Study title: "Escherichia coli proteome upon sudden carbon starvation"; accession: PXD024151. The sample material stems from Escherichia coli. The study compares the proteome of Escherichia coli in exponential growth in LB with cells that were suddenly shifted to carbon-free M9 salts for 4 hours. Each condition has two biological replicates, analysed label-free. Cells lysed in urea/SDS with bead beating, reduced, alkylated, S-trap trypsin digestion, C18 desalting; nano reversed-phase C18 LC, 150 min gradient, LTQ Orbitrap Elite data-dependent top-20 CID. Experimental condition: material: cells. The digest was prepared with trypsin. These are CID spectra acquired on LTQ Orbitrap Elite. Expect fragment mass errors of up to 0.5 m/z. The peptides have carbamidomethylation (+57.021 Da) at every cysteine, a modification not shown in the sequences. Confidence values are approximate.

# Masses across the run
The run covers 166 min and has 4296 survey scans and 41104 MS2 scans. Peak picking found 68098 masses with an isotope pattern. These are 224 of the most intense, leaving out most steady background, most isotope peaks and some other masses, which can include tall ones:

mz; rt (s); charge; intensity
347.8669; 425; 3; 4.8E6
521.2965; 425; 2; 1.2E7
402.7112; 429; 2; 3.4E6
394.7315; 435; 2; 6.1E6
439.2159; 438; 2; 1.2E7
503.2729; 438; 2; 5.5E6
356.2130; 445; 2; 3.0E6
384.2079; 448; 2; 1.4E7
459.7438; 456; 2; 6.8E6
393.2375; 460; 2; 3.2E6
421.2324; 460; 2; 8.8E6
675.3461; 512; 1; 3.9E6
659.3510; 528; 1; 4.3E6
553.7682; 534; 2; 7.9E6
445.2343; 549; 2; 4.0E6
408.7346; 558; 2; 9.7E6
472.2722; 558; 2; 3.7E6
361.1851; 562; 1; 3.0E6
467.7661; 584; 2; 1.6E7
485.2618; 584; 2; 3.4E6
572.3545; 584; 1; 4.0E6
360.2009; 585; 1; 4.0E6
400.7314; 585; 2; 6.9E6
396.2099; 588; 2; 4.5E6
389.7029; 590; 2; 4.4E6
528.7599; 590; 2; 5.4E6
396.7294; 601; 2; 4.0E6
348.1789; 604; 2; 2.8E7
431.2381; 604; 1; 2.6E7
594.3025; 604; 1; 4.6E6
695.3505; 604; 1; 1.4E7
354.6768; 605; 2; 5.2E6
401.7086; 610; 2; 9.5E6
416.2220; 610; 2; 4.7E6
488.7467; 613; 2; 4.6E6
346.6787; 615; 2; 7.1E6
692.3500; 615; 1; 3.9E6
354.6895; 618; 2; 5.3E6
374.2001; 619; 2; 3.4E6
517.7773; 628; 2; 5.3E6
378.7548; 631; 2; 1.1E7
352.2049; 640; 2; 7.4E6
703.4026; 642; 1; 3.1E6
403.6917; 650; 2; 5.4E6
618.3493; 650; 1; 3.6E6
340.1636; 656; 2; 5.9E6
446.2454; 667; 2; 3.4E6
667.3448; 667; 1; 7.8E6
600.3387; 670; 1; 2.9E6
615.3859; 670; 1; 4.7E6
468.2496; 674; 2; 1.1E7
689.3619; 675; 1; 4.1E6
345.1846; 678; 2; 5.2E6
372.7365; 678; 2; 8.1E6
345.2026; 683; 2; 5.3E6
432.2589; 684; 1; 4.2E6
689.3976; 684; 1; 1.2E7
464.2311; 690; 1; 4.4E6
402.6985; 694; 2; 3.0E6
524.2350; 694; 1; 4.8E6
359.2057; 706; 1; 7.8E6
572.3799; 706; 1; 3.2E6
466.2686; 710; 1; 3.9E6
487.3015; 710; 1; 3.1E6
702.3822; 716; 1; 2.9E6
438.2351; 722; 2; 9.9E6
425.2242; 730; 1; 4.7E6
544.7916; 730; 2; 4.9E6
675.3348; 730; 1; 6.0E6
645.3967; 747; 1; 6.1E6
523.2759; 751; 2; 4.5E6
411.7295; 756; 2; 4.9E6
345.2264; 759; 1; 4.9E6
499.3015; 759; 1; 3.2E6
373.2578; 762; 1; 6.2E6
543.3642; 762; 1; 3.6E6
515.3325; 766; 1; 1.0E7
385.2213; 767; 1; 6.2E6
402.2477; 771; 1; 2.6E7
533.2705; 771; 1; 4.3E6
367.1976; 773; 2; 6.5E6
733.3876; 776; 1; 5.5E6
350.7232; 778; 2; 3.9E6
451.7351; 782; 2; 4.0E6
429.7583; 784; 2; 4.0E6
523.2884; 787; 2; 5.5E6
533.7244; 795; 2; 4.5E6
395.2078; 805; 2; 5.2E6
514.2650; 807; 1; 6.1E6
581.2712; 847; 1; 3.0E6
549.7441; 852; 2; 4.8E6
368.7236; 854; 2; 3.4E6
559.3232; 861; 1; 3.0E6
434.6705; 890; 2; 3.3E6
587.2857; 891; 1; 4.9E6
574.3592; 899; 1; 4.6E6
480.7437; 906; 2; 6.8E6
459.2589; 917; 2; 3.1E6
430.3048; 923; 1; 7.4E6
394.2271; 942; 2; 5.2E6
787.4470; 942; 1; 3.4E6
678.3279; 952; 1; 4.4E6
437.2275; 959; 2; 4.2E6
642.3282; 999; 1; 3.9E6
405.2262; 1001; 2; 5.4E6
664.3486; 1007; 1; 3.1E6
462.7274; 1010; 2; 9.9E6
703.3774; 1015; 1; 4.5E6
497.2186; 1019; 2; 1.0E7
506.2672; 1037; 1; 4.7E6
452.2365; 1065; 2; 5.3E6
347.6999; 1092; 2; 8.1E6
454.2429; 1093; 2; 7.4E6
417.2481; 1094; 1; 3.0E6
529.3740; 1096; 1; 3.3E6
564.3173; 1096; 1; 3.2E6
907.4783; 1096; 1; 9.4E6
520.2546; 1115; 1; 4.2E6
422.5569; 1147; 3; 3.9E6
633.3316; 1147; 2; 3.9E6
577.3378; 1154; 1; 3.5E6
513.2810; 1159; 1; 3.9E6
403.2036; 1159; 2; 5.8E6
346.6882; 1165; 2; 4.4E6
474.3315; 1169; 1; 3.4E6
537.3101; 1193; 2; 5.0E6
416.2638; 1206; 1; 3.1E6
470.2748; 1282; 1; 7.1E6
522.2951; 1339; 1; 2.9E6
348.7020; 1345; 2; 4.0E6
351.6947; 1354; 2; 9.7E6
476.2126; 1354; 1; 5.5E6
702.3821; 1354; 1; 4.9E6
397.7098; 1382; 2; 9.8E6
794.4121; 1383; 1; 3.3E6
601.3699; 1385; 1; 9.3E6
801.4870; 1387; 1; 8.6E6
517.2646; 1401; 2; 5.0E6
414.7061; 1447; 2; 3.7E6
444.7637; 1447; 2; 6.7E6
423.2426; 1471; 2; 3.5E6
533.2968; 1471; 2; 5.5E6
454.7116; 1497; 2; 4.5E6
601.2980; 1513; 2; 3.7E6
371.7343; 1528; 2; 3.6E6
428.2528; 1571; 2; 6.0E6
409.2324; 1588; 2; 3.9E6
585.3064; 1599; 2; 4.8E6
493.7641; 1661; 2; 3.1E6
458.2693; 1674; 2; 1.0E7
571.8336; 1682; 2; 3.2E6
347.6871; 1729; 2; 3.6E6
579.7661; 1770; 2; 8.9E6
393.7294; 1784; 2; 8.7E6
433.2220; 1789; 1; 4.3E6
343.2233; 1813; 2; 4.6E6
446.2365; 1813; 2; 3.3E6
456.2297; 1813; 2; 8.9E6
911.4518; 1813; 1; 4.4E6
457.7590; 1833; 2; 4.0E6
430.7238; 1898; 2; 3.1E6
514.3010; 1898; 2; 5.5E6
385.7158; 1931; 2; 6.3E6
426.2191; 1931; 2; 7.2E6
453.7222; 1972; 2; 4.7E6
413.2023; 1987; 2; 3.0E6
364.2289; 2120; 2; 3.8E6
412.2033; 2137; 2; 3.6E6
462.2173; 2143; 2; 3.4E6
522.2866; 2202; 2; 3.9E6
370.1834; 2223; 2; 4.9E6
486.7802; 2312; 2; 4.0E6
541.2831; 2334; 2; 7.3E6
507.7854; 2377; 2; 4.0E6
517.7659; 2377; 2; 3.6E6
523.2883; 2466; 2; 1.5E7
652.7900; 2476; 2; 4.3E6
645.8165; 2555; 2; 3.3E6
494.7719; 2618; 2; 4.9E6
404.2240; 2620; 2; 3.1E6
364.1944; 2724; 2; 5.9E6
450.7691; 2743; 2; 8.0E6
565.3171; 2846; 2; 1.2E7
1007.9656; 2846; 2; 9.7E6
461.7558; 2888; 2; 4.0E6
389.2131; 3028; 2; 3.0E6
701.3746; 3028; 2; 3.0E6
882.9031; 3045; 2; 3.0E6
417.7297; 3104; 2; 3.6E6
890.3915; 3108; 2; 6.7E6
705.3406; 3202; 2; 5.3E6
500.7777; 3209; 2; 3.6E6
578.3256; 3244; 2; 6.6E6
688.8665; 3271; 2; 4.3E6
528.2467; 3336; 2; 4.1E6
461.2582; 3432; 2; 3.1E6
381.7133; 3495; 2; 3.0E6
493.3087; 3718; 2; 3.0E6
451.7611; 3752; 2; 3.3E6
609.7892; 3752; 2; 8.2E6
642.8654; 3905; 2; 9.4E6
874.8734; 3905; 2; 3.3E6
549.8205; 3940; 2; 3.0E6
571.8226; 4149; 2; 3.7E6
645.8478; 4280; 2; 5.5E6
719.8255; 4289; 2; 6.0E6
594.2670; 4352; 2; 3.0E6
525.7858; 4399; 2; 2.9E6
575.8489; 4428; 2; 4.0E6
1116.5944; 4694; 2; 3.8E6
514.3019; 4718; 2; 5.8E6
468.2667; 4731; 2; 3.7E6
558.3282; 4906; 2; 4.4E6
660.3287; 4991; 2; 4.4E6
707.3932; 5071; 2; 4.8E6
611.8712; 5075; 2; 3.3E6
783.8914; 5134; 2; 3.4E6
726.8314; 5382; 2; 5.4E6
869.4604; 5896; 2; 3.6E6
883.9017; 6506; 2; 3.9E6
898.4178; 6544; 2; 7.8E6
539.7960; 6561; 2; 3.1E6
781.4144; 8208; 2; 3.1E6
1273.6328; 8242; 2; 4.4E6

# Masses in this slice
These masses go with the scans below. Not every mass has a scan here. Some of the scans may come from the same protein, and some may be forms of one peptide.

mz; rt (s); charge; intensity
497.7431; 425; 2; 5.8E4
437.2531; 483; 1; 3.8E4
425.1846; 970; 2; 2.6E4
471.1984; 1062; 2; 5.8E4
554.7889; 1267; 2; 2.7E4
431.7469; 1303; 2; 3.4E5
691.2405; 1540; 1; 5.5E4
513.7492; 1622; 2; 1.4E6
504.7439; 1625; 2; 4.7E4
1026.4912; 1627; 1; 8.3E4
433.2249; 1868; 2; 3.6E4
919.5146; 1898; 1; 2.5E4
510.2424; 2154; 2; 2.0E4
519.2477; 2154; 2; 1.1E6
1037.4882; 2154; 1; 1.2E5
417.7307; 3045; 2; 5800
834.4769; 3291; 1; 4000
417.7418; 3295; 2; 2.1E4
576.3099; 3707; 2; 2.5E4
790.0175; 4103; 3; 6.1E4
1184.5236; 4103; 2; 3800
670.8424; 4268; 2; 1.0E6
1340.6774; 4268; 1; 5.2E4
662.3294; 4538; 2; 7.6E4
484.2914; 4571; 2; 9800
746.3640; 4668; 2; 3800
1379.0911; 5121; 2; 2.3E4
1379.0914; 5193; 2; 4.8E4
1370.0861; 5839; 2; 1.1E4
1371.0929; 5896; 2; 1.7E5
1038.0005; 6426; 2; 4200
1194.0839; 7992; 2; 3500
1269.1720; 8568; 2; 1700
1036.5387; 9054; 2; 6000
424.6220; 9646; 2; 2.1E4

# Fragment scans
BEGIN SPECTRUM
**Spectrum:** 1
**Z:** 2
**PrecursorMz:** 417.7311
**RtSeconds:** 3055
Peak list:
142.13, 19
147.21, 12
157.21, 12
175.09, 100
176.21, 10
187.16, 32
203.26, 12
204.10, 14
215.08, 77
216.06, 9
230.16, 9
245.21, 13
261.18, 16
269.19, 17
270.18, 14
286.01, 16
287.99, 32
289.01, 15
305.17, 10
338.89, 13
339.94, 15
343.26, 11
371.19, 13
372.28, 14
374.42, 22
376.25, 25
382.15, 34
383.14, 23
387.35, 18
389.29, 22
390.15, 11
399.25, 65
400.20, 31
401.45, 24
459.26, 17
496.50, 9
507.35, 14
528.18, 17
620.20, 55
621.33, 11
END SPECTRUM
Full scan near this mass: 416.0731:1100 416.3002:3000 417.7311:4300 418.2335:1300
Explained peaks:
175.09: y1+
215.08: b2+
620.20: y5+
187.16: a2+
376.25: y3+
528.18: b5-H2O+
459.26: b4+
507.35: y4+
621.33: y5+ 13C
Proposed sequence: LTLMSNR
Probability correct: 98%
Source protein: Thiol:disulfide interchange protein DsbD (dsbD, P58162)

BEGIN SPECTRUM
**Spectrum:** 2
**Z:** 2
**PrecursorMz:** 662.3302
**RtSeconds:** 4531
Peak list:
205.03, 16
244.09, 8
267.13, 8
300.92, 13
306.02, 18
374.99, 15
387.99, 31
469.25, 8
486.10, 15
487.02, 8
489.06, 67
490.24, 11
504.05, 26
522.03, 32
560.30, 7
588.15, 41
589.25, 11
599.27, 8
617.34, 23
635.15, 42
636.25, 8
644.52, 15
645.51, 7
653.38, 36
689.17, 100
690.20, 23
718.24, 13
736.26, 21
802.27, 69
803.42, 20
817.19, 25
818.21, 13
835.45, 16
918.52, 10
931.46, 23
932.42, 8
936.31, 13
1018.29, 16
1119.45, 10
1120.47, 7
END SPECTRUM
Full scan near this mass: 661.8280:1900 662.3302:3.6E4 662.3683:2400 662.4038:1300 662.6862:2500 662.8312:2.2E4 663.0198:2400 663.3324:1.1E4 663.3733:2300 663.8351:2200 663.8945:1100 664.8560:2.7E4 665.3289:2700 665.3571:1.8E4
Explained peaks:
689.17: y7+
802.27: y8+
489.06: y5+
635.15: b6+
588.15: y6+
653.38: precursor-H2O++
522.03: b5+
387.99: y4+
504.05: b5-H2O+
817.19: b8-H2O+
931.46: y9+
690.20: y7+ 13C
736.26: b7+
803.42: y8+ 13C
306.02: b3+
205.03: b2+
1018.29: y10+
374.99: b4-H2O+
818.21: b8-H2O+ 13C
718.24: b7-H2O+
300.92: y3+
936.31: b9+
490.24: y5+ 13C
589.25: y6+ 13C
1119.45: y11+
636.25: b6+ 13C
932.42: y9+ 13C
560.30: y11++
Proposed sequence: GFTSEITVTSN(-nh3)GK
Probability correct: 75%
Source protein: Phosphocarrier protein HPr (ptsH, P0AA06), if the peptide is right

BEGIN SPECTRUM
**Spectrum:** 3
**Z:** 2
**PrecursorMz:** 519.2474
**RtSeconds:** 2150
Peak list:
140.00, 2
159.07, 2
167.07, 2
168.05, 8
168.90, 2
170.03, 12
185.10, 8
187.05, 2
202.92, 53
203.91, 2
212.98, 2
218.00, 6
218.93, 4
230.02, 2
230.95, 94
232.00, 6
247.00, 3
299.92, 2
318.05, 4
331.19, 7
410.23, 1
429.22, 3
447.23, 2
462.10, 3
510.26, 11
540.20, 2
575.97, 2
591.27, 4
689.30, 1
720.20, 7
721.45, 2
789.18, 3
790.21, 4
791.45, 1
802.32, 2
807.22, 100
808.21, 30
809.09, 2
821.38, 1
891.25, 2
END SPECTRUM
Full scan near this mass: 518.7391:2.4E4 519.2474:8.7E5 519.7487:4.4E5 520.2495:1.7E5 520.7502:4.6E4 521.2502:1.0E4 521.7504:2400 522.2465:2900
Explained peaks:
807.22: y7+
230.95: b2+
202.92: a2+
808.21: y7+ 13C
510.26: precursor-H2O++
331.19: y3+
720.20: y6+
218.00: y2+
591.27: y5+
790.21: y7-NH3+
318.05: b3+
462.10: y4+
789.18: y7-H2O+
575.97: b5+
299.92: b3-H2O+
212.98: b2-H2O+
802.32: b7-H2O+
891.25: b8+
Proposed sequence: TESEEMLAK
Probability correct: 99%
Source protein: Pyruvate kinase I (pykF, P0AD62)

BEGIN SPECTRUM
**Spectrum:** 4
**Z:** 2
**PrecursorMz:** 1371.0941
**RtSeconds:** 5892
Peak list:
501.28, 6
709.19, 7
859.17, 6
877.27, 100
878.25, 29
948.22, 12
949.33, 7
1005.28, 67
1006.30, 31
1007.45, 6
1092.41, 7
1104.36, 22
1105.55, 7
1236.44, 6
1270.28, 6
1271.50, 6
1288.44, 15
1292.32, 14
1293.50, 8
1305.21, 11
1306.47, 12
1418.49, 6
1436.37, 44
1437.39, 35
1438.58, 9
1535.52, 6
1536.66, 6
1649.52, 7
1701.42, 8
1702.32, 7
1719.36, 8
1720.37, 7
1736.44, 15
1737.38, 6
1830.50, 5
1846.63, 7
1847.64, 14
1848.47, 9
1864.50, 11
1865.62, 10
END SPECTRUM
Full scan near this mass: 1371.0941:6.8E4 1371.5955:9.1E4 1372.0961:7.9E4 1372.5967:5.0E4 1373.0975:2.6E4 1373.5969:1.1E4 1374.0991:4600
Explained peaks:
877.27: y8+
1005.28: y10+
1436.37: y15+
1437.39: y15+ 13C
1006.30: y10+ 13C
878.25: y8+ 13C
1104.36: y11+
1736.44: b17+
1288.44: b12-NH3+
1847.64: b19-NH3+
1292.32: y13+
948.22: y9+
1864.50: b19+
1305.21: b12+
1865.62: b19+ 13C
1848.47: b19-NH3+ 13C
1293.50: y13+ 13C
1719.36: b17-NH3+
709.19: y6+
1105.55: y11+ 13C
1720.37: b17-NH3+ 13C
1092.41: b10+
949.33: y9+ 13C
1649.52: y17+
1846.63: b19-H2O+
1737.38: b17+ 13C
1536.66: y16+ 13C
1535.52: y16+
859.17: y8-H2O+
1418.49: y15-H2O+
Proposed sequence: NVGSFDNNDENVGSGMVGAPACGDVMK
Probability correct: 90%
Source protein: Iron-sulfur cluster assembly scaffold protein IscU (iscU, P0ACD6)

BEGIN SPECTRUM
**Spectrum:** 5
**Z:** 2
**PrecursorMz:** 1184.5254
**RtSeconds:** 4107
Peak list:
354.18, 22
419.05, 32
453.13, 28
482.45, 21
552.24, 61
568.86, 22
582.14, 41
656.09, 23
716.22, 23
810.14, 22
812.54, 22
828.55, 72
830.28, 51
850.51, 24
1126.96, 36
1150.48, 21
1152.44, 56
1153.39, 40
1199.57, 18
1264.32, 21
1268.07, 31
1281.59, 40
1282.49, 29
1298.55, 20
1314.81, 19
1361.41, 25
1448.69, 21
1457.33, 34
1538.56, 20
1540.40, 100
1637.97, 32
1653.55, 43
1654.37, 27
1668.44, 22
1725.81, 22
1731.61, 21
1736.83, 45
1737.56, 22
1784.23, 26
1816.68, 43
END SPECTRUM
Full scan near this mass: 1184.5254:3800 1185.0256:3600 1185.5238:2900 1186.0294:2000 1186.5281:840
Explained peaks:
1540.40: y14+
828.55: b8+
552.24: y5+
1152.44: b11+
830.28: y7+
1816.68: b17+
1653.55: b16+
1153.39: b11+ 13C
1281.59: b12+
1282.49: b12+ 13C
1654.37: b16+ 13C
810.14: b8-H2O+
1725.81: y16+
1668.44: y15+
1538.56: b15+
Proposed sequence: FHTLSGGKPQVEGAEDYTDSDD
Probability correct: 90%
Source protein: Macrodomain Ori protein (maoP, P0ADN4)

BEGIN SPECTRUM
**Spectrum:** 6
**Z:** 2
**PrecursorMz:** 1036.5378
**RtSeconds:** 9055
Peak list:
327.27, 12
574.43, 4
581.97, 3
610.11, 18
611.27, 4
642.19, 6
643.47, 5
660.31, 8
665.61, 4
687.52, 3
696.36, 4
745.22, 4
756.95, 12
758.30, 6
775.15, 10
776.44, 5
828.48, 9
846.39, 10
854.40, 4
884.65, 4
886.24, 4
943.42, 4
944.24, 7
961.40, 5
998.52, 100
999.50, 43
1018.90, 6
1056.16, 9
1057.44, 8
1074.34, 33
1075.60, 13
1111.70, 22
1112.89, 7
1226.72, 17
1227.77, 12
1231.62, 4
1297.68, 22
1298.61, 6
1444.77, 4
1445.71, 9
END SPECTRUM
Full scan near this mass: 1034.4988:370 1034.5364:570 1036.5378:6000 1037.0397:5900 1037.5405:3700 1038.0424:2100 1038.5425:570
Explained peaks:
998.52: y10+
999.50: y10+ 13C
1074.34: b10+
1111.70: y11+
1297.68: y13+
610.11: b6-H2O+
1226.72: y12+
1227.77: y12+ 13C
846.39: b8+
775.15: b7+
1056.16: b10-H2O+
828.48: y16-H2O++ or b8-H2O+
1057.44: b10-NH3+
1112.89: y11+ 13C
944.24: b9-NH3+
1298.61: y13+ 13C
758.30: b7-NH3+
961.40: b9+
574.43: y6+
1444.77: y14+
886.24: y17++
884.65: y9-NH3+
687.52: y7+
Proposed sequence: EGDPNDFADIPTLLSGLVAK
Probability correct: 90%
Source protein: Putative carboxymethylenebutenolidase (ysgA, Q8X8L4)

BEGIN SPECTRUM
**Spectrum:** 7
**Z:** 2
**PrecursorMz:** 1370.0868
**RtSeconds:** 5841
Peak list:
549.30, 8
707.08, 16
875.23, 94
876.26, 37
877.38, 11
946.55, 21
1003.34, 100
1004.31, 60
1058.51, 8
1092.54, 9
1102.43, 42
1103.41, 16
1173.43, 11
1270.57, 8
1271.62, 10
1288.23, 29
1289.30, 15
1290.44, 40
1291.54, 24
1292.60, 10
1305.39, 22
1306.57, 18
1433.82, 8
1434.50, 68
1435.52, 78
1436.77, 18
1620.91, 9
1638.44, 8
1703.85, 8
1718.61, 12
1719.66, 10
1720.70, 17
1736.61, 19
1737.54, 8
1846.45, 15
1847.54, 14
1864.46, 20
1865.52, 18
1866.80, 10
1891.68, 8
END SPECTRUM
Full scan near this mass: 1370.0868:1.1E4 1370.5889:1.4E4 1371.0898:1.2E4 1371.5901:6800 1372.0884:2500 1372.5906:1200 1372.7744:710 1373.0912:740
Explained peaks:
1003.34: y10+
875.23: y8+
1434.50: y15+
1004.31: y10+ 13C
1102.43: y11+
1290.44: y13+
876.26: y8+ 13C
1291.54: y13+ 13C
1305.39: b12+
946.55: y19++
1736.61: b17+
1306.57: b12+ 13C
707.08: y6+
1103.41: y11+ 13C
1718.61: b17-H2O+
1719.66: b17-H2O+ 13C
1891.68: y19+
1737.54: b17+ 13C
Proposed sequence: NVGSFDNNDENVGSGMVGAPACGD(-h2o)VM(ox)K
Probability correct: 35%
Source protein: Iron-sulfur cluster assembly scaffold protein IscU (iscU, P0ACD6), if the peptide is right

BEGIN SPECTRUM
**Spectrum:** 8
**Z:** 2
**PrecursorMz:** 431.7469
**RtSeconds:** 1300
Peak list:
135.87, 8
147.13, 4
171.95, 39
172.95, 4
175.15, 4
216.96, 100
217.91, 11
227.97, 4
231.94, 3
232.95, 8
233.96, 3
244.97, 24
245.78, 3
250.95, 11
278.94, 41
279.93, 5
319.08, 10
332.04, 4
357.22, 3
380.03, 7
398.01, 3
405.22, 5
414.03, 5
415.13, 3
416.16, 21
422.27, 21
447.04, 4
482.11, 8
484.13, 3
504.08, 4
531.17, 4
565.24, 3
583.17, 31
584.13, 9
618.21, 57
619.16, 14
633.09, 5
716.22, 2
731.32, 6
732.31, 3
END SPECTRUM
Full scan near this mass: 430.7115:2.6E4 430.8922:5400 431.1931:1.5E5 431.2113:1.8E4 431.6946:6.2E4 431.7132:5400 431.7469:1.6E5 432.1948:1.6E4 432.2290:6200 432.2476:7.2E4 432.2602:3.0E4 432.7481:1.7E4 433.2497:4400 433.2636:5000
Explained peaks:
216.96: a2+
618.21: y5+
244.97: b2+
416.16: y3+
619.16: y5+ 13C
731.32: y6+
447.04: b4+
531.17: y4+
147.13: y1+
332.04: b3+
732.31: y6+ 13C
716.22: b6+
Proposed sequence: MISDIRK
Probability correct: 99%
Source protein: Ribosome-recycling factor (frr, P0A807)

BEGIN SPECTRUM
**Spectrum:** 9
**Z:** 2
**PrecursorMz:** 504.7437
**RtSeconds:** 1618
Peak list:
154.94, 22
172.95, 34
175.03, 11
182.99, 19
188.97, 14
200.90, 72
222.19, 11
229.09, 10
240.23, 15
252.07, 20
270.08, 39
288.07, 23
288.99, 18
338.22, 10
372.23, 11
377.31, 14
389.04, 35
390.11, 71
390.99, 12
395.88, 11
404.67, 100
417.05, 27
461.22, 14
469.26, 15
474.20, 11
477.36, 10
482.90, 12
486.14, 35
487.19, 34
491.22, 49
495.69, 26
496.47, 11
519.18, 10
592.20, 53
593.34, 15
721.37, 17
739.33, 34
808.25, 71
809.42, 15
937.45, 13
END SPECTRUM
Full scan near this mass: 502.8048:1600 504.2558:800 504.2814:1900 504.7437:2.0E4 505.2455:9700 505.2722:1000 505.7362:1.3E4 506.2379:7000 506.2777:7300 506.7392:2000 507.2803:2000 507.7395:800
Explained peaks:
404.67: y7++
200.90: b2+
390.11: y3+
808.25: y7+
592.20: y5+
491.22: y4+
270.08: b3+
172.95: a2+
739.33: y6+
417.05: b4+
495.69: precursor-H2O++
252.07: b3-H2O+
182.99: b2-H2O+
593.34: y5+ 13C
469.26: y8++
809.42: y7+ 13C
937.45: y8+
390.99: y3+ 13C
175.03: y1+
474.20: y4-NH3+
Proposed sequence: AES(-h2o)FTTTNR
Probability correct: 85%
Source protein: Macrodomain Ori protein (maoP, P0ADN4)

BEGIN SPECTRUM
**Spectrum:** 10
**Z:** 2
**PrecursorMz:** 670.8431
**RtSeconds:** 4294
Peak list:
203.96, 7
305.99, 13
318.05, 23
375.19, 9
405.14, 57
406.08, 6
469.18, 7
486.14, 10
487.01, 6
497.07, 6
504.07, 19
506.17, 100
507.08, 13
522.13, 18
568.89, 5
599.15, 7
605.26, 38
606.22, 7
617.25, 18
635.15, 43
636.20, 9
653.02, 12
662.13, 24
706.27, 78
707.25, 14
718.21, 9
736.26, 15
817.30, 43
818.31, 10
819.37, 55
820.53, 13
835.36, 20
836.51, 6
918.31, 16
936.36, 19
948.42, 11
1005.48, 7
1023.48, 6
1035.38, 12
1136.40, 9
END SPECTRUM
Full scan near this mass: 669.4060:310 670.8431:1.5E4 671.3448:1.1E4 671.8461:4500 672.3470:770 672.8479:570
Explained peaks:
506.17: y5+
706.27: y7+
405.14: y4+
819.37: y8+
635.15: b6+
817.30: b8-H2O+
605.26: y6+
318.05: y3+
835.36: b8+
504.07: b5-H2O+
936.36: b9+
617.25: b6-H2O+
522.13: b5+
918.31: b9-H2O+
736.26: b7+
707.25: y7+ 13C
507.08: y5+ 13C
305.99: b3+
820.53: y8+ 13C
1035.38: y10+
948.42: y9+
818.31: b8-H2O+ 13C
1136.40: y11+
718.21: b7-H2O+
636.20: b6+ 13C
375.19: b4-H2O+
203.96: y2+
1005.48: b10-H2O+
606.22: y6+ 13C
836.51: b8+ 13C
406.08: y4+ 13C
1023.48: b10+
568.89: y11++
Proposed sequence: GFTSEITVTSNGK
Probability correct: 99%
Source protein: Phosphocarrier protein HPr (ptsH, P0AA06)

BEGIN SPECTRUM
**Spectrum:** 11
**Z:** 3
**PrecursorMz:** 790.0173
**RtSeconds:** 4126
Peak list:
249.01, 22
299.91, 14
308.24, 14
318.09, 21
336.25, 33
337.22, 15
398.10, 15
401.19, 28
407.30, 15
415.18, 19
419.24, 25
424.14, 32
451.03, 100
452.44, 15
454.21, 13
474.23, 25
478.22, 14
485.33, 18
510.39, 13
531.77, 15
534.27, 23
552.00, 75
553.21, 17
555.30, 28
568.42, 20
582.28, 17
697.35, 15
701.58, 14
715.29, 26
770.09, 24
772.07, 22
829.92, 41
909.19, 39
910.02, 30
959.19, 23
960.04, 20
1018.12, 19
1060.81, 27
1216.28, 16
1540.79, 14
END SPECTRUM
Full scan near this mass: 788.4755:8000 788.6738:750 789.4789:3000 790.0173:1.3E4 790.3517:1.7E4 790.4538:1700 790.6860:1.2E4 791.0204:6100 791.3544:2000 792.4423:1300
Explained peaks:
451.03: y4+
552.00: y5+
829.92: y7+
909.19: b17++
336.25: y3+
1060.81: b20++
715.29: y6+
770.09: b15++
959.19: y8+
249.01: y2+
318.09: y3-H2O+
1216.28: y11+
Proposed sequence: FHTLSGGKPQVEGAEDYTDSDD
Probability correct: 90%
Source protein: Macrodomain Ori protein (maoP, P0ADN4)

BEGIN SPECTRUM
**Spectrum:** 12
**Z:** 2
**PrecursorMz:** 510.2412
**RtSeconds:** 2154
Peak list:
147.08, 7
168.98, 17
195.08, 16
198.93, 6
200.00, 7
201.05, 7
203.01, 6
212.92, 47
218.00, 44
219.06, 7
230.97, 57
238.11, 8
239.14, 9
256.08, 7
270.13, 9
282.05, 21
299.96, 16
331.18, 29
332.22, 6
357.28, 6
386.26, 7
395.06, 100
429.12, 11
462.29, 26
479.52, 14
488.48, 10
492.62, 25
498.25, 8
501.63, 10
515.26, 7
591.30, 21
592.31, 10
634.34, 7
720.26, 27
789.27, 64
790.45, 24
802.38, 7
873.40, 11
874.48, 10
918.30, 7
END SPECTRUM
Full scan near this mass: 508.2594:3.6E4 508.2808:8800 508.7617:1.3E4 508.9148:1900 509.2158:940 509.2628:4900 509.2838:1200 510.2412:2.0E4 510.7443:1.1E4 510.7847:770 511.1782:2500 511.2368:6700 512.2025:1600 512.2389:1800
Against scan 3, the neutral mass is about 18.01 Da lighter. Recurring here: that scan's b2+, y2+, y3+, y4+, y5+ and y6+. Moved by the same mass: that scan's b3+ to 299.96, b8+ to 873.40, y7+ to 789.27.
Explained peaks:
395.06: y7++
789.27: y7+
230.97: b2+
212.92: b2-H2O+
218.00: y2+
331.18: y3+
720.26: y6+
462.29: y4+
790.45: y7+ 13C
282.05: b3-H2O+
591.30: y5+
299.96: b3+
429.12: b4+
873.40: b8+
592.31: y5+ 13C
386.26: y7-H2O++
201.05: y2-NH3+
918.30: y8+
802.38: b7+
147.08: y1+
200.00: y2-H2O+
203.01: a2+
Proposed sequence: TES(-h2o)EEMLAK
Probability correct: 85%
Source protein: Pyruvate kinase I (pykF, P0AD62)

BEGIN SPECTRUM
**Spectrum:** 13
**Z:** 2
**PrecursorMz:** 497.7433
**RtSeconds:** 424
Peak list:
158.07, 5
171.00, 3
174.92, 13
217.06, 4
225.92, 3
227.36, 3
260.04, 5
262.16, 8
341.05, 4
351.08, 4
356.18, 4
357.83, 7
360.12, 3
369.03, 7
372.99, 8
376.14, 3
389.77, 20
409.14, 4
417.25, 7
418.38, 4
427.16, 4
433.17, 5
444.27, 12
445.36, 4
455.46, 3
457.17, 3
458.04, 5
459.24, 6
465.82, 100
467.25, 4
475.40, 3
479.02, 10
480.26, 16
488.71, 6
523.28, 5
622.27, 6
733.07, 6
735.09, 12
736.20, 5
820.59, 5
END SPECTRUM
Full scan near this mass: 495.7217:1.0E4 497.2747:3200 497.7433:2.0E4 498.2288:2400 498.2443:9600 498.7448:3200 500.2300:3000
Explained peaks:
389.77: y6++
174.92: y1+
444.27: a4+
262.16: y2+
622.27: y5+
523.28: y4+
158.07: y1-NH3+
356.18: b3-NH3+
217.06: b2+
376.14: y3+
Proposed sequence: TDRVM(ox)NSR
Probability correct: 99%
Source protein: Pyruvate kinase I (pykF, P0AD62)

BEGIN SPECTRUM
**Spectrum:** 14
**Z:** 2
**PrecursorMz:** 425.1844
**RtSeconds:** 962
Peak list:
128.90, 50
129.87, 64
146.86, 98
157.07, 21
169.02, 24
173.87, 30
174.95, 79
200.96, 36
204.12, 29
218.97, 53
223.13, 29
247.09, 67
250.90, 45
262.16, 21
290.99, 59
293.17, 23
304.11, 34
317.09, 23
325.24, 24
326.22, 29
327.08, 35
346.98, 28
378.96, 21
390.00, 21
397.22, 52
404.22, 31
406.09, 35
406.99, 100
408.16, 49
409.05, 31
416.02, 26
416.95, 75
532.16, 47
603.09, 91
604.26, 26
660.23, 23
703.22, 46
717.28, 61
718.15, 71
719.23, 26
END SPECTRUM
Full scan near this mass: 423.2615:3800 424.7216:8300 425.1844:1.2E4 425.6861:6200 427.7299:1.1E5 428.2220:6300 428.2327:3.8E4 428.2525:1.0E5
Explained peaks:
146.86: y1+
603.09: y5+
718.15: y6+
247.09: b2+
218.97: a2+
128.90: y1-H2O+
703.22: b6+
304.11: b3+
719.23: y6+ 13C
604.26: y5+ 13C
416.02: precursor-H2O++
293.17: y5-H2O++
262.16: y2+
Proposed sequence: MDGHFDK
Probability correct: 99%
Source protein: Hydrogen peroxide-inducible genes activator (oxyR, P0ACQ6)

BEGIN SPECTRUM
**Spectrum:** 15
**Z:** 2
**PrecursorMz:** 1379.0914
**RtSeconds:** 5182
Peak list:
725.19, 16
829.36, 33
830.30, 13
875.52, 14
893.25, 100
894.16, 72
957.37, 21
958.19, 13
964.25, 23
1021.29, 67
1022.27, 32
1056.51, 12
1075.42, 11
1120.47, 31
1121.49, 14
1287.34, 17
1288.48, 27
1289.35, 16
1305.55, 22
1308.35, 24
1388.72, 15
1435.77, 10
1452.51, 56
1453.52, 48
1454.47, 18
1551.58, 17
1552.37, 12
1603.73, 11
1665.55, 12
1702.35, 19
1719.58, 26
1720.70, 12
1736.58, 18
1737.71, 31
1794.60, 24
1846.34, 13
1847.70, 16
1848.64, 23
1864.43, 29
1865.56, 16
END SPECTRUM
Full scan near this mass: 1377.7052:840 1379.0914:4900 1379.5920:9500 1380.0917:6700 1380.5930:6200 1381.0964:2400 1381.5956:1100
Against scan 4, this peptide measures about 15.99 Da heavier. Shared peaks include that scan's b12+ and b17+. Shifted by that mass: that scan's y6+ to 725.19, y8+ to 893.25, y9+ to 964.25, y10+ to 1021.29, y11+ to 1120.47.
Explained peaks:
893.25: y8+
894.16: y8+ 13C
1021.29: y10+
1452.51: y15+
1453.52: y15+ 13C
1022.27: y10+ 13C
1120.47: y11+
1288.48: b12-NH3+
1719.58: b17-NH3+
1308.35: y13+
1794.60: y18+
964.25: y9+
1305.55: b12+
1736.58: b17+
1551.58: y16+
1287.34: b12-H2O+
725.19: y6+
1847.70: b19-NH3+
1289.35: b12-NH3+ 13C
1121.49: y11+ 13C
1665.55: y17+
1720.70: b17-NH3+ 13C
Proposed sequence: NVGSFDNNDENVGSGMVGAPACGDVM(ox)K
Probability correct: 90%
Source protein: Iron-sulfur cluster assembly scaffold protein IscU (iscU, P0ACD6)

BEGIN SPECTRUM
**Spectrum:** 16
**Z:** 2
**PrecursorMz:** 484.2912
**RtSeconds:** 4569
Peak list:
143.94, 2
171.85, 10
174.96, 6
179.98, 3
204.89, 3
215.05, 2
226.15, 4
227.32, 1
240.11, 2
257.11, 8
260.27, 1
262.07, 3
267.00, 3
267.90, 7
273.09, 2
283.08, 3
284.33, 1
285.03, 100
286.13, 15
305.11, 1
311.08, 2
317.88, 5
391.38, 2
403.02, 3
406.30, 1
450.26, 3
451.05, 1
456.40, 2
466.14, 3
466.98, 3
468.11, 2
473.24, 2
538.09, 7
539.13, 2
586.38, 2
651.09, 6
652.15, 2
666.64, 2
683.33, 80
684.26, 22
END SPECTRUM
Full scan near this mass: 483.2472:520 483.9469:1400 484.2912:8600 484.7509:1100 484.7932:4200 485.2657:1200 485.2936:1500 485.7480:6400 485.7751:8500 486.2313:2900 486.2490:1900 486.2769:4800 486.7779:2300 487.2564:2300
Explained peaks:
285.03: b3+
683.33: y6+
684.26: y6+ 13C
171.85: b2+
257.11: a3+
267.90: b3-NH3+
174.96: y1+
267.00: b3-H2O+
Proposed sequence: NGIPLALNR
Probability correct: 99%
Source protein: Peptidoglycan D,D-transpeptidase MrdA (mrdA, P0AD67)

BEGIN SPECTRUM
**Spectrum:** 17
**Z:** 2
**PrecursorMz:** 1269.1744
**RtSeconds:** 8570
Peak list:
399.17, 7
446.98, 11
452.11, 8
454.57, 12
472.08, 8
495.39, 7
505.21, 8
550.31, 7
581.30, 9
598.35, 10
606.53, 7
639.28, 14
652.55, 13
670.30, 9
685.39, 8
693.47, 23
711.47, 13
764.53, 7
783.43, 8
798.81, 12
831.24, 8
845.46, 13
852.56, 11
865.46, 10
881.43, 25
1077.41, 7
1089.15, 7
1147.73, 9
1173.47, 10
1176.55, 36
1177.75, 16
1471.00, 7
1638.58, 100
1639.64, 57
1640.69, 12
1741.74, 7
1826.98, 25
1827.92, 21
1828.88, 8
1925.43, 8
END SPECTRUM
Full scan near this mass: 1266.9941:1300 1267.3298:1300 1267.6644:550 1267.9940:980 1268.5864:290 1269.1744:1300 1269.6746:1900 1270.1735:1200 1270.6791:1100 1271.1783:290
Explained peaks:
1638.58: y15+
1639.64: y15+ 13C
1176.55: y11+
1826.98: y17+
881.43: b10-H2O+
693.47: b8-H2O+
1827.92: y17+ 13C
1177.75: y11+ 13C
711.47: b8+
798.81: b9+
852.56: y8+
606.53: y6+
Proposed sequence: TGGVLALVSTPSYDPNLFVDGISSK
Probability correct: 90%
Source protein: Peptidoglycan D,D-transpeptidase MrdA (mrdA, P0AD67)

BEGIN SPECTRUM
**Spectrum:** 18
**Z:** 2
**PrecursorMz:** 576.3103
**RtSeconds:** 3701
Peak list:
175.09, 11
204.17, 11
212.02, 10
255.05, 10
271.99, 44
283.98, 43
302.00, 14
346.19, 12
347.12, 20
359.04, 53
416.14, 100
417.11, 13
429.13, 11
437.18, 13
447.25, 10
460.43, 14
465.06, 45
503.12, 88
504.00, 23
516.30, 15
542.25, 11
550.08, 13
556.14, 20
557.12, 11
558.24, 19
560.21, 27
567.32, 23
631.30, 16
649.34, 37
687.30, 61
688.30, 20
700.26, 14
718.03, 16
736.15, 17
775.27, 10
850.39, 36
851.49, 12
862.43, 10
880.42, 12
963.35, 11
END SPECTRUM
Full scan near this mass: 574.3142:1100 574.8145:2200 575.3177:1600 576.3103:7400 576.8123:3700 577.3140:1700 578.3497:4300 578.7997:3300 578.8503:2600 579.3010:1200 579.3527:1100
Explained peaks:
416.14: y4+
503.12: y5+
687.30: y7+
359.04: y3+
465.06: b4+
271.99: y2+
283.98: b3-H2O+
649.34: b6+
850.39: y8+
560.21: b5-H2O+
567.32: precursor-H2O++
504.00: y5+ 13C
688.30: y7+ 13C
556.14: y6-H2O+
736.15: b7+
631.30: b6-H2O+
302.00: b3+
437.18: a4+
417.11: y4+ 13C
851.49: y8+ 13C
880.42: b9+
963.35: y9+
175.09: y1+
862.43: b9-H2O+
775.27: b8-H2O+
447.25: b4-H2O+
255.05: y2-NH3+
Proposed sequence: TSLYLASGSPR
Probability correct: 99%
Source protein: dTTP/UTP pyrophosphatase (yhdE, P25536)

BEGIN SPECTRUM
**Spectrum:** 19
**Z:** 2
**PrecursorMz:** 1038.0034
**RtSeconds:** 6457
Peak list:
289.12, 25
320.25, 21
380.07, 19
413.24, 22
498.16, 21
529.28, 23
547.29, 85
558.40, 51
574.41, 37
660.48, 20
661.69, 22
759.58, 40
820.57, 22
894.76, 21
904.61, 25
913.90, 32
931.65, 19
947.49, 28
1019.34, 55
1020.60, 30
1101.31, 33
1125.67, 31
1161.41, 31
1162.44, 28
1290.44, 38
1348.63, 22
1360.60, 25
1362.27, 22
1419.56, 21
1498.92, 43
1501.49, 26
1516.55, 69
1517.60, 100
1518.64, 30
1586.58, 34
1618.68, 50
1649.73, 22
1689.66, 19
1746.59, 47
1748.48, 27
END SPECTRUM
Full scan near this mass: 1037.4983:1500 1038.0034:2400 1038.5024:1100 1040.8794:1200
Explained peaks: none
Proposed sequence: no reliable match

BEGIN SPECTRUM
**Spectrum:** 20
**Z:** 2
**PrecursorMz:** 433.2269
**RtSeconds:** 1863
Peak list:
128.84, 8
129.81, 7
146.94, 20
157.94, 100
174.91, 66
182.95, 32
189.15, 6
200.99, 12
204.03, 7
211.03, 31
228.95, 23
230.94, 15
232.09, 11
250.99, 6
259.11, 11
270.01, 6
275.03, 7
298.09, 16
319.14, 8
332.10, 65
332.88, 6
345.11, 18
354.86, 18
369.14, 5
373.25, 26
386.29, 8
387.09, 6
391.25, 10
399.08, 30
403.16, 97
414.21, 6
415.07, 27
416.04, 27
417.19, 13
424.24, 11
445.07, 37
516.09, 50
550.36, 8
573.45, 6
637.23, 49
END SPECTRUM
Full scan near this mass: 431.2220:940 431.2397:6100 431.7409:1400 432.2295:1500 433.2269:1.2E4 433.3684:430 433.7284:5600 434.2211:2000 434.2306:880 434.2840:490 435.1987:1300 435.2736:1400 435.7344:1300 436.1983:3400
Explained peaks:
403.16: y4+
332.10: y3+
637.23: y6+
211.03: b2-H2O+
228.95: b2+
146.94: y1+
298.09: b3-H2O+
200.99: a2+
424.24: precursor-H2O++
550.36: y5+
319.14: y6++
275.03: y2+
Proposed sequence: EVSFAGQK
Probability correct: 99%
Source protein: tRNA pseudouridine synthase D (truD, Q57261)

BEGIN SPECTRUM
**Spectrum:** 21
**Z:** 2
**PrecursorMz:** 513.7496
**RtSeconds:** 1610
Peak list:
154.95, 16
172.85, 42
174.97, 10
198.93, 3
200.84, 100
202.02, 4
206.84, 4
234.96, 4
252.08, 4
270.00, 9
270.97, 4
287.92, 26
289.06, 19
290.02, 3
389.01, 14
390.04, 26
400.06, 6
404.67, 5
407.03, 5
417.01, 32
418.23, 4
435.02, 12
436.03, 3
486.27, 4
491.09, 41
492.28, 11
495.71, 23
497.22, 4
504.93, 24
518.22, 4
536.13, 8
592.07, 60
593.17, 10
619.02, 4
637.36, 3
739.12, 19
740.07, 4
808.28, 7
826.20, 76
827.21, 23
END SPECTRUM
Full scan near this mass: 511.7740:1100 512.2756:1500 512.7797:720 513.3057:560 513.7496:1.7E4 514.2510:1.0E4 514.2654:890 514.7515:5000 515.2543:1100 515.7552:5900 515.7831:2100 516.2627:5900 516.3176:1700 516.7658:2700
Against scan 9, the neutral mass is about 18.01 Da heavier. Recurring here: scan 9's b2+, y1+, y3+, y4+, y5+ and y6+. Moved by the same mass: that scan's b3+ to 287.92, b4+ to 435.02, y7+ to 826.20.
Explained peaks:
200.84: b2+
826.20: y7+
592.07: y5+
172.85: a2+
491.09: y4+
417.01: b4-H2O+
390.04: y3+
287.92: b3+
827.21: y7+ 13C
739.12: y6+
435.02: b4+
492.28: y4+ 13C
174.97: y1+
593.17: y5+ 13C
270.00: b3-H2O+
536.13: b5+
808.28: y7-H2O+
407.03: a4+
740.07: y6+ 13C
619.02: b6-H2O+
436.03: b4+ 13C
Proposed sequence: AESFTTTNR
Probability correct: 99%
Source protein: Macrodomain Ori protein (maoP, P0ADN4)

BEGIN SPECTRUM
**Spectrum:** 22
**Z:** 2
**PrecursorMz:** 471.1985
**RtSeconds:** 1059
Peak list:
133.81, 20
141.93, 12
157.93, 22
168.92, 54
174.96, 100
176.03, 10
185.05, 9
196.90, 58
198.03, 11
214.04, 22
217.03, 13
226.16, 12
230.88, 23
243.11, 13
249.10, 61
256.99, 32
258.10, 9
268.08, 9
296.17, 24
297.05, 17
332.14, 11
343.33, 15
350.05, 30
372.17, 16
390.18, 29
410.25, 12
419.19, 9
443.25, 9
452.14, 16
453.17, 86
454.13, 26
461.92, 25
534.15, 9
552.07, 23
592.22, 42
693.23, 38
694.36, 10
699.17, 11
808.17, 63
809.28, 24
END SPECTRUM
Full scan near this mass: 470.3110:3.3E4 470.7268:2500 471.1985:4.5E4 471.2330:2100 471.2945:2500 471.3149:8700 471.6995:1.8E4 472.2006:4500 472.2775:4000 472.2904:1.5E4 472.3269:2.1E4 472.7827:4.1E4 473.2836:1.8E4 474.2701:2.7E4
Explained peaks:
808.17: b7+
249.10: y2+
592.22: b5+
693.23: b6+
350.05: y3+
390.18: b3+
809.28: b7+ 13C
552.07: y5+
372.17: b3-H2O+
243.11: b2+
699.17: y6+
694.36: b6+ 13C
Proposed sequence: KNFSDTDD
Probability correct: 99%
Source protein: Small ribosomal subunit biogenesis GTPase RsgA (rsgA, P39286)

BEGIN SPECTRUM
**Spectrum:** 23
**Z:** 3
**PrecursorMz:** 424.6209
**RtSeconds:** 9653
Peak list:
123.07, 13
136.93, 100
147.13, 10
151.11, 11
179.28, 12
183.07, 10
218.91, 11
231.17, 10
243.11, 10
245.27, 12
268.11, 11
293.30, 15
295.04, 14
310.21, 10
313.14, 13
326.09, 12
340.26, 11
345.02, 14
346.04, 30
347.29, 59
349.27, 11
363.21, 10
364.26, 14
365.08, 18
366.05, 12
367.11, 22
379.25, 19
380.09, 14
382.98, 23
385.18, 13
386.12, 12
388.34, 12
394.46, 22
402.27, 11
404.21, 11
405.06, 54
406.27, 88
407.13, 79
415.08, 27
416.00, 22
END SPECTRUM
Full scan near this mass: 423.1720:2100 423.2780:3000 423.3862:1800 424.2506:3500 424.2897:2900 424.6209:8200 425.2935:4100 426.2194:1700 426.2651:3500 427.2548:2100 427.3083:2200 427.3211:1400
Explained peaks: none
Proposed sequence: no peptide assigned

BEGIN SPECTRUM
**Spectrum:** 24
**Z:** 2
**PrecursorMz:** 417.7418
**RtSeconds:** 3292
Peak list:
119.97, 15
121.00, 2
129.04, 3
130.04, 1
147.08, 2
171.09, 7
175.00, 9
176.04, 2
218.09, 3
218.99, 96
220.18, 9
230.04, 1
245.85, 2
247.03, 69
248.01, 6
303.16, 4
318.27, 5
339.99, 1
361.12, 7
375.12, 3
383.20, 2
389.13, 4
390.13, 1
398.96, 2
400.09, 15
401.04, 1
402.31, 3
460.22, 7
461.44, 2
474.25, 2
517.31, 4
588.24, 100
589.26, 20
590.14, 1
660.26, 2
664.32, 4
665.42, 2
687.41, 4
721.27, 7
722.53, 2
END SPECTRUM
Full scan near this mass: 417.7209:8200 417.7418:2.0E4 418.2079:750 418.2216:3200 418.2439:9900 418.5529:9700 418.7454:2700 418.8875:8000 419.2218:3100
Explained peaks:
588.24: y6+
218.99: a2+
247.03: b2+
589.26: y6+ 13C
318.27: b3+
687.41: y7+
517.31: y5+
218.09: y2+
402.31: y4+
129.04: y1-H2O+
Proposed sequence: FVADALAK
Probability correct: 99%
Source protein: tRNA pseudouridine synthase D (truD, Q57261)

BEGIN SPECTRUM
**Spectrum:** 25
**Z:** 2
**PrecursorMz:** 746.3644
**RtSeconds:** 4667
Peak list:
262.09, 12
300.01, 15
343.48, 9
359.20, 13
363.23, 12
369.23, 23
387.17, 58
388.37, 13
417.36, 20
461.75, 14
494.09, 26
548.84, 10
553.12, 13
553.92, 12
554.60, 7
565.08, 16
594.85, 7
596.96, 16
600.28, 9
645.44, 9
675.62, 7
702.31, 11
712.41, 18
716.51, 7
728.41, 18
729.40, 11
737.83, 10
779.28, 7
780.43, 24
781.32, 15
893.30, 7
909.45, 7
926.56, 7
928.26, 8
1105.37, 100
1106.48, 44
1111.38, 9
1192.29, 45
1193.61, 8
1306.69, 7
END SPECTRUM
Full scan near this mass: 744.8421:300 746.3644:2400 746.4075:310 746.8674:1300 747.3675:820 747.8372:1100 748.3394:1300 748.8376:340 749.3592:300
Explained peaks:
1105.37: y10+
387.17: b4+
1192.29: y11+
1106.48: y10+ 13C
494.09: y4+
780.43: y7+
369.23: b4-H2O+
712.41: b7+
565.08: y5+
596.96: y11++
781.32: y7+ 13C
300.01: b3+
553.12: y10++
359.20: a4+
388.37: b4+ 13C
363.23: y3+
262.09: y2+
1111.38: b11-H2O+
909.45: b9-H2O+
893.30: y8+
Proposed sequence: GEISPDINTAMTSR
Probability correct: 99%
Source protein: HTH-type transcriptional regulator UidR (uidR, P0ACT8)

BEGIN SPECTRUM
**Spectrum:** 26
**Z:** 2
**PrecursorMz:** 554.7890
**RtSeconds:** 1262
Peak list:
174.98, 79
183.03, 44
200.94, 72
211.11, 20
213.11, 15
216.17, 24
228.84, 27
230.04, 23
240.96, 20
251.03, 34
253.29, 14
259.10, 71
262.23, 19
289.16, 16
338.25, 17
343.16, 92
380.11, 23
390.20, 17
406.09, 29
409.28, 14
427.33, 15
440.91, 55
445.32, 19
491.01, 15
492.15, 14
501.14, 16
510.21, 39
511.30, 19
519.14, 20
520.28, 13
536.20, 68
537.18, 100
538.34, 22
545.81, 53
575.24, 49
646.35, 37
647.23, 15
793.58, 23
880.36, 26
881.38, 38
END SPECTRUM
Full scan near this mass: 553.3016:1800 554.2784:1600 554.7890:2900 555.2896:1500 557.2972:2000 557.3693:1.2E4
Relative to scan 20, the neutral mass is about 243.12 Da heavier. The peaks in common include scan 20's b2+. Moved by the same mass: that scan's y1+ to 390.20 (y3+ here), y3+ to 575.24 (y5+ here), y4+ to 646.35 (y6+ here), y5+ to 793.58 (y7+ here), y6+ to 880.36 (y8+ here).
Explained peaks:
200.94: a2+
440.91: y8++
545.81: precursor-H2O++
575.24: y5+
646.35: y6+
228.84: b2+
880.36: y8+
793.58: y7+
211.11: b2-H2O+
445.32: b4-H2O+
262.23: y2+
390.20: y3+
501.14: y4-NH3+
647.23: y6+ 13C
Proposed sequence: EVSFAGQKDK
Probability correct: 99%
Source protein: tRNA pseudouridine synthase D (truD, Q57261)

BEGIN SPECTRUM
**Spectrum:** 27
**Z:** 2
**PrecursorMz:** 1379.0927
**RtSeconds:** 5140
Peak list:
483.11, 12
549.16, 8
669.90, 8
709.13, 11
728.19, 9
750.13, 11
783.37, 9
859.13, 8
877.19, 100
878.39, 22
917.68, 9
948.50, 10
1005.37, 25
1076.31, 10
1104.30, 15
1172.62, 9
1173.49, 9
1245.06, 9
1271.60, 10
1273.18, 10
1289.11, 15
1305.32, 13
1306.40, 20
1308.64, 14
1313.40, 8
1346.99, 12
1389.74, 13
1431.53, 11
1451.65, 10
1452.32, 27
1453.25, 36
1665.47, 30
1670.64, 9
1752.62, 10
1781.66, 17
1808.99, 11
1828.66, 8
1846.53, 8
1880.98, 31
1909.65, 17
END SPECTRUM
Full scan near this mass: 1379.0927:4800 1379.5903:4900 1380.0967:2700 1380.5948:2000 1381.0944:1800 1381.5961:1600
The same precursor as scan 15. A modification may sit on another residue here, which would move the fragments between the two sites. Shared peaks include scan 15's b12+, y13+, y15+ and y17+.
Explained peaks:
877.19: y8+
1880.98: b19+
1665.47: y17+
1452.32: y15+
1005.37: y10+
878.39: y8+ 13C
1909.65: y19+
1781.66: a18+
1104.30: y11+
1308.64: y13+
1305.32: b12+
709.13: y6+
1431.53: b14-H2O+
1752.62: b17+
948.50: y9+
859.13: y8-H2O+
549.16: y5+
Proposed sequence: NVGSFDNNDENVGSGM(ox)VGAPACGDVMK
Probability correct: 90%
Source protein: Iron-sulfur cluster assembly scaffold protein IscU (iscU, P0ACD6)

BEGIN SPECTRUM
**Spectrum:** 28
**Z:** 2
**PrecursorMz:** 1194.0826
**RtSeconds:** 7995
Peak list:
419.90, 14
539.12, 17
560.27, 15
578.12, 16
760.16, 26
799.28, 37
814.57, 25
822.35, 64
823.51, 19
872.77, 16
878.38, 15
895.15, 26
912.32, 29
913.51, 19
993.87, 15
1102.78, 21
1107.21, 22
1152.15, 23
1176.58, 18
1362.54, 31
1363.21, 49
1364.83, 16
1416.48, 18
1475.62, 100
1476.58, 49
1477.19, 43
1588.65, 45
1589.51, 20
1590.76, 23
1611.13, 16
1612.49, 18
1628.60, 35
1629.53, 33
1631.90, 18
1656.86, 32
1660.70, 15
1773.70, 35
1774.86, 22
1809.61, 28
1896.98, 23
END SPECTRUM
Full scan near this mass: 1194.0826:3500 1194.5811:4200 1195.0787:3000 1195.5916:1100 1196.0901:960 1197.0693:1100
Explained peaks:
1475.62: y15+
822.35: y8+
1476.58: y15+ 13C
1588.65: y16+
799.28: b9+
1773.70: y18+
1362.54: y14+
912.32: b10+
1896.98: b20+
1774.86: y18+ 13C
1589.51: y16+ 13C
913.51: b10+ 13C
823.51: y8+ 13C
578.12: y6+
878.38: y18-H2O++
560.27: y6-H2O+
Proposed sequence: AEAGDVANAILD(-h2o)GTDAVMLSGESAK
Probability correct: 15%
Other possibilities: AEAGDVANAILDGT(-h2o)DAVMLSGESAK (15%); AEAGDVANAILDGTD(-h2o)AVMLSGESAK (5%)
Positional isomers that this scan does not fully resolve.
Source protein: Pyruvate kinase I (pykF, P0AD62), if the peptide is right

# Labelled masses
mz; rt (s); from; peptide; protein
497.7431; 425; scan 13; TDRVM(ox)NSR; pykF
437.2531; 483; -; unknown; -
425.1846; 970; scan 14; MDGHFDK; oxyR
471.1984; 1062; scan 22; KNFSDTDD; rsgA
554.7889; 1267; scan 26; EVSFAGQKDK; truD
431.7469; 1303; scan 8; MISDIRK; frr
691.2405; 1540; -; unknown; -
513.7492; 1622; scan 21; AESFTTTNR; maoP
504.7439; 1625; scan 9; AES(-h2o)FTTTNR; maoP
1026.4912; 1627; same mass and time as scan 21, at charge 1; AESFTTTNR; maoP
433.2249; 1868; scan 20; EVSFAGQK; truD
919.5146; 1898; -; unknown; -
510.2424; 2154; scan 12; TES(-h2o)EEMLAK; pykF
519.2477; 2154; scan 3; TESEEMLAK; pykF
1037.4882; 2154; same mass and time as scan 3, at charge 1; TESEEMLAK; pykF
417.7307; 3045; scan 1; LTLMSNR; dsbD
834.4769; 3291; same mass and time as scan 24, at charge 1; FVADALAK; truD
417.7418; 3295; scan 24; FVADALAK; truD
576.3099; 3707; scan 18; TSLYLASGSPR; yhdE
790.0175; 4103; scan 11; FHTLSGGKPQVEGAEDYTDSDD; maoP
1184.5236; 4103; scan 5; FHTLSGGKPQVEGAEDYTDSDD; maoP
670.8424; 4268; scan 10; GFTSEITVTSNGK; ptsH
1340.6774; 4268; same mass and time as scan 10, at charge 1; GFTSEITVTSNGK; ptsH
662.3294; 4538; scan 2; GFTSEITVTSN(-nh3)GK (uncertain); ptsH, if the peptide is right
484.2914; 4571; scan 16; NGIPLALNR; mrdA
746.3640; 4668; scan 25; GEISPDINTAMTSR; uidR
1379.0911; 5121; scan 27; NVGSFDNNDENVGSGM(ox)VGAPACGDVMK; iscU
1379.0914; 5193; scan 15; NVGSFDNNDENVGSGMVGAPACGDVM(ox)K; iscU
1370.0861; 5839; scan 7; NVGSFDNNDENVGSGMVGAPACGD(-h2o)VM(ox)K (only a guess); iscU, if the peptide is right
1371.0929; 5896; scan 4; NVGSFDNNDENVGSGMVGAPACGDVMK; iscU
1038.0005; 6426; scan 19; unknown; -
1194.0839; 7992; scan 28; AEAGDVANAILD(-h2o)GTDAVMLSGESAK (only a guess); pykF, if the peptide is right
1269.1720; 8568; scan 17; TGGVLALVSTPSYDPNLFVDGISSK; mrdA
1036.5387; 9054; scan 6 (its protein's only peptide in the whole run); EGDPNDFADIPTLLSGLVAK; ysgA (rests on one peptide)
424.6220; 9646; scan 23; unknown; -

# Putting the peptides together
- Scans 3, 12 and 13: 2 peptides of Pyruvate kinase I (pykF, P0AD62). These scans cover residues 14-22 and 335-342 of its 470 residues. Scan 28 may belong here too.
- Scans 5, 9, 11 and 21: 2 peptides of Macrodomain Ori protein (maoP, P0ADN4). These scans cover residues 2-10 and 91-112 of its 112 residues.
- Scans 16 and 17: 2 peptides of Peptidoglycan D,D-transpeptidase MrdA (mrdA, P0AD67). These scans cover residues 75-83 and 280-304 of its 633 residues.
- Scans 20, 24 and 26: 3 peptides of tRNA pseudouridine synthase D (truD, Q57261). These scans cover residues 57-64 and 72-81 of its 349 residues.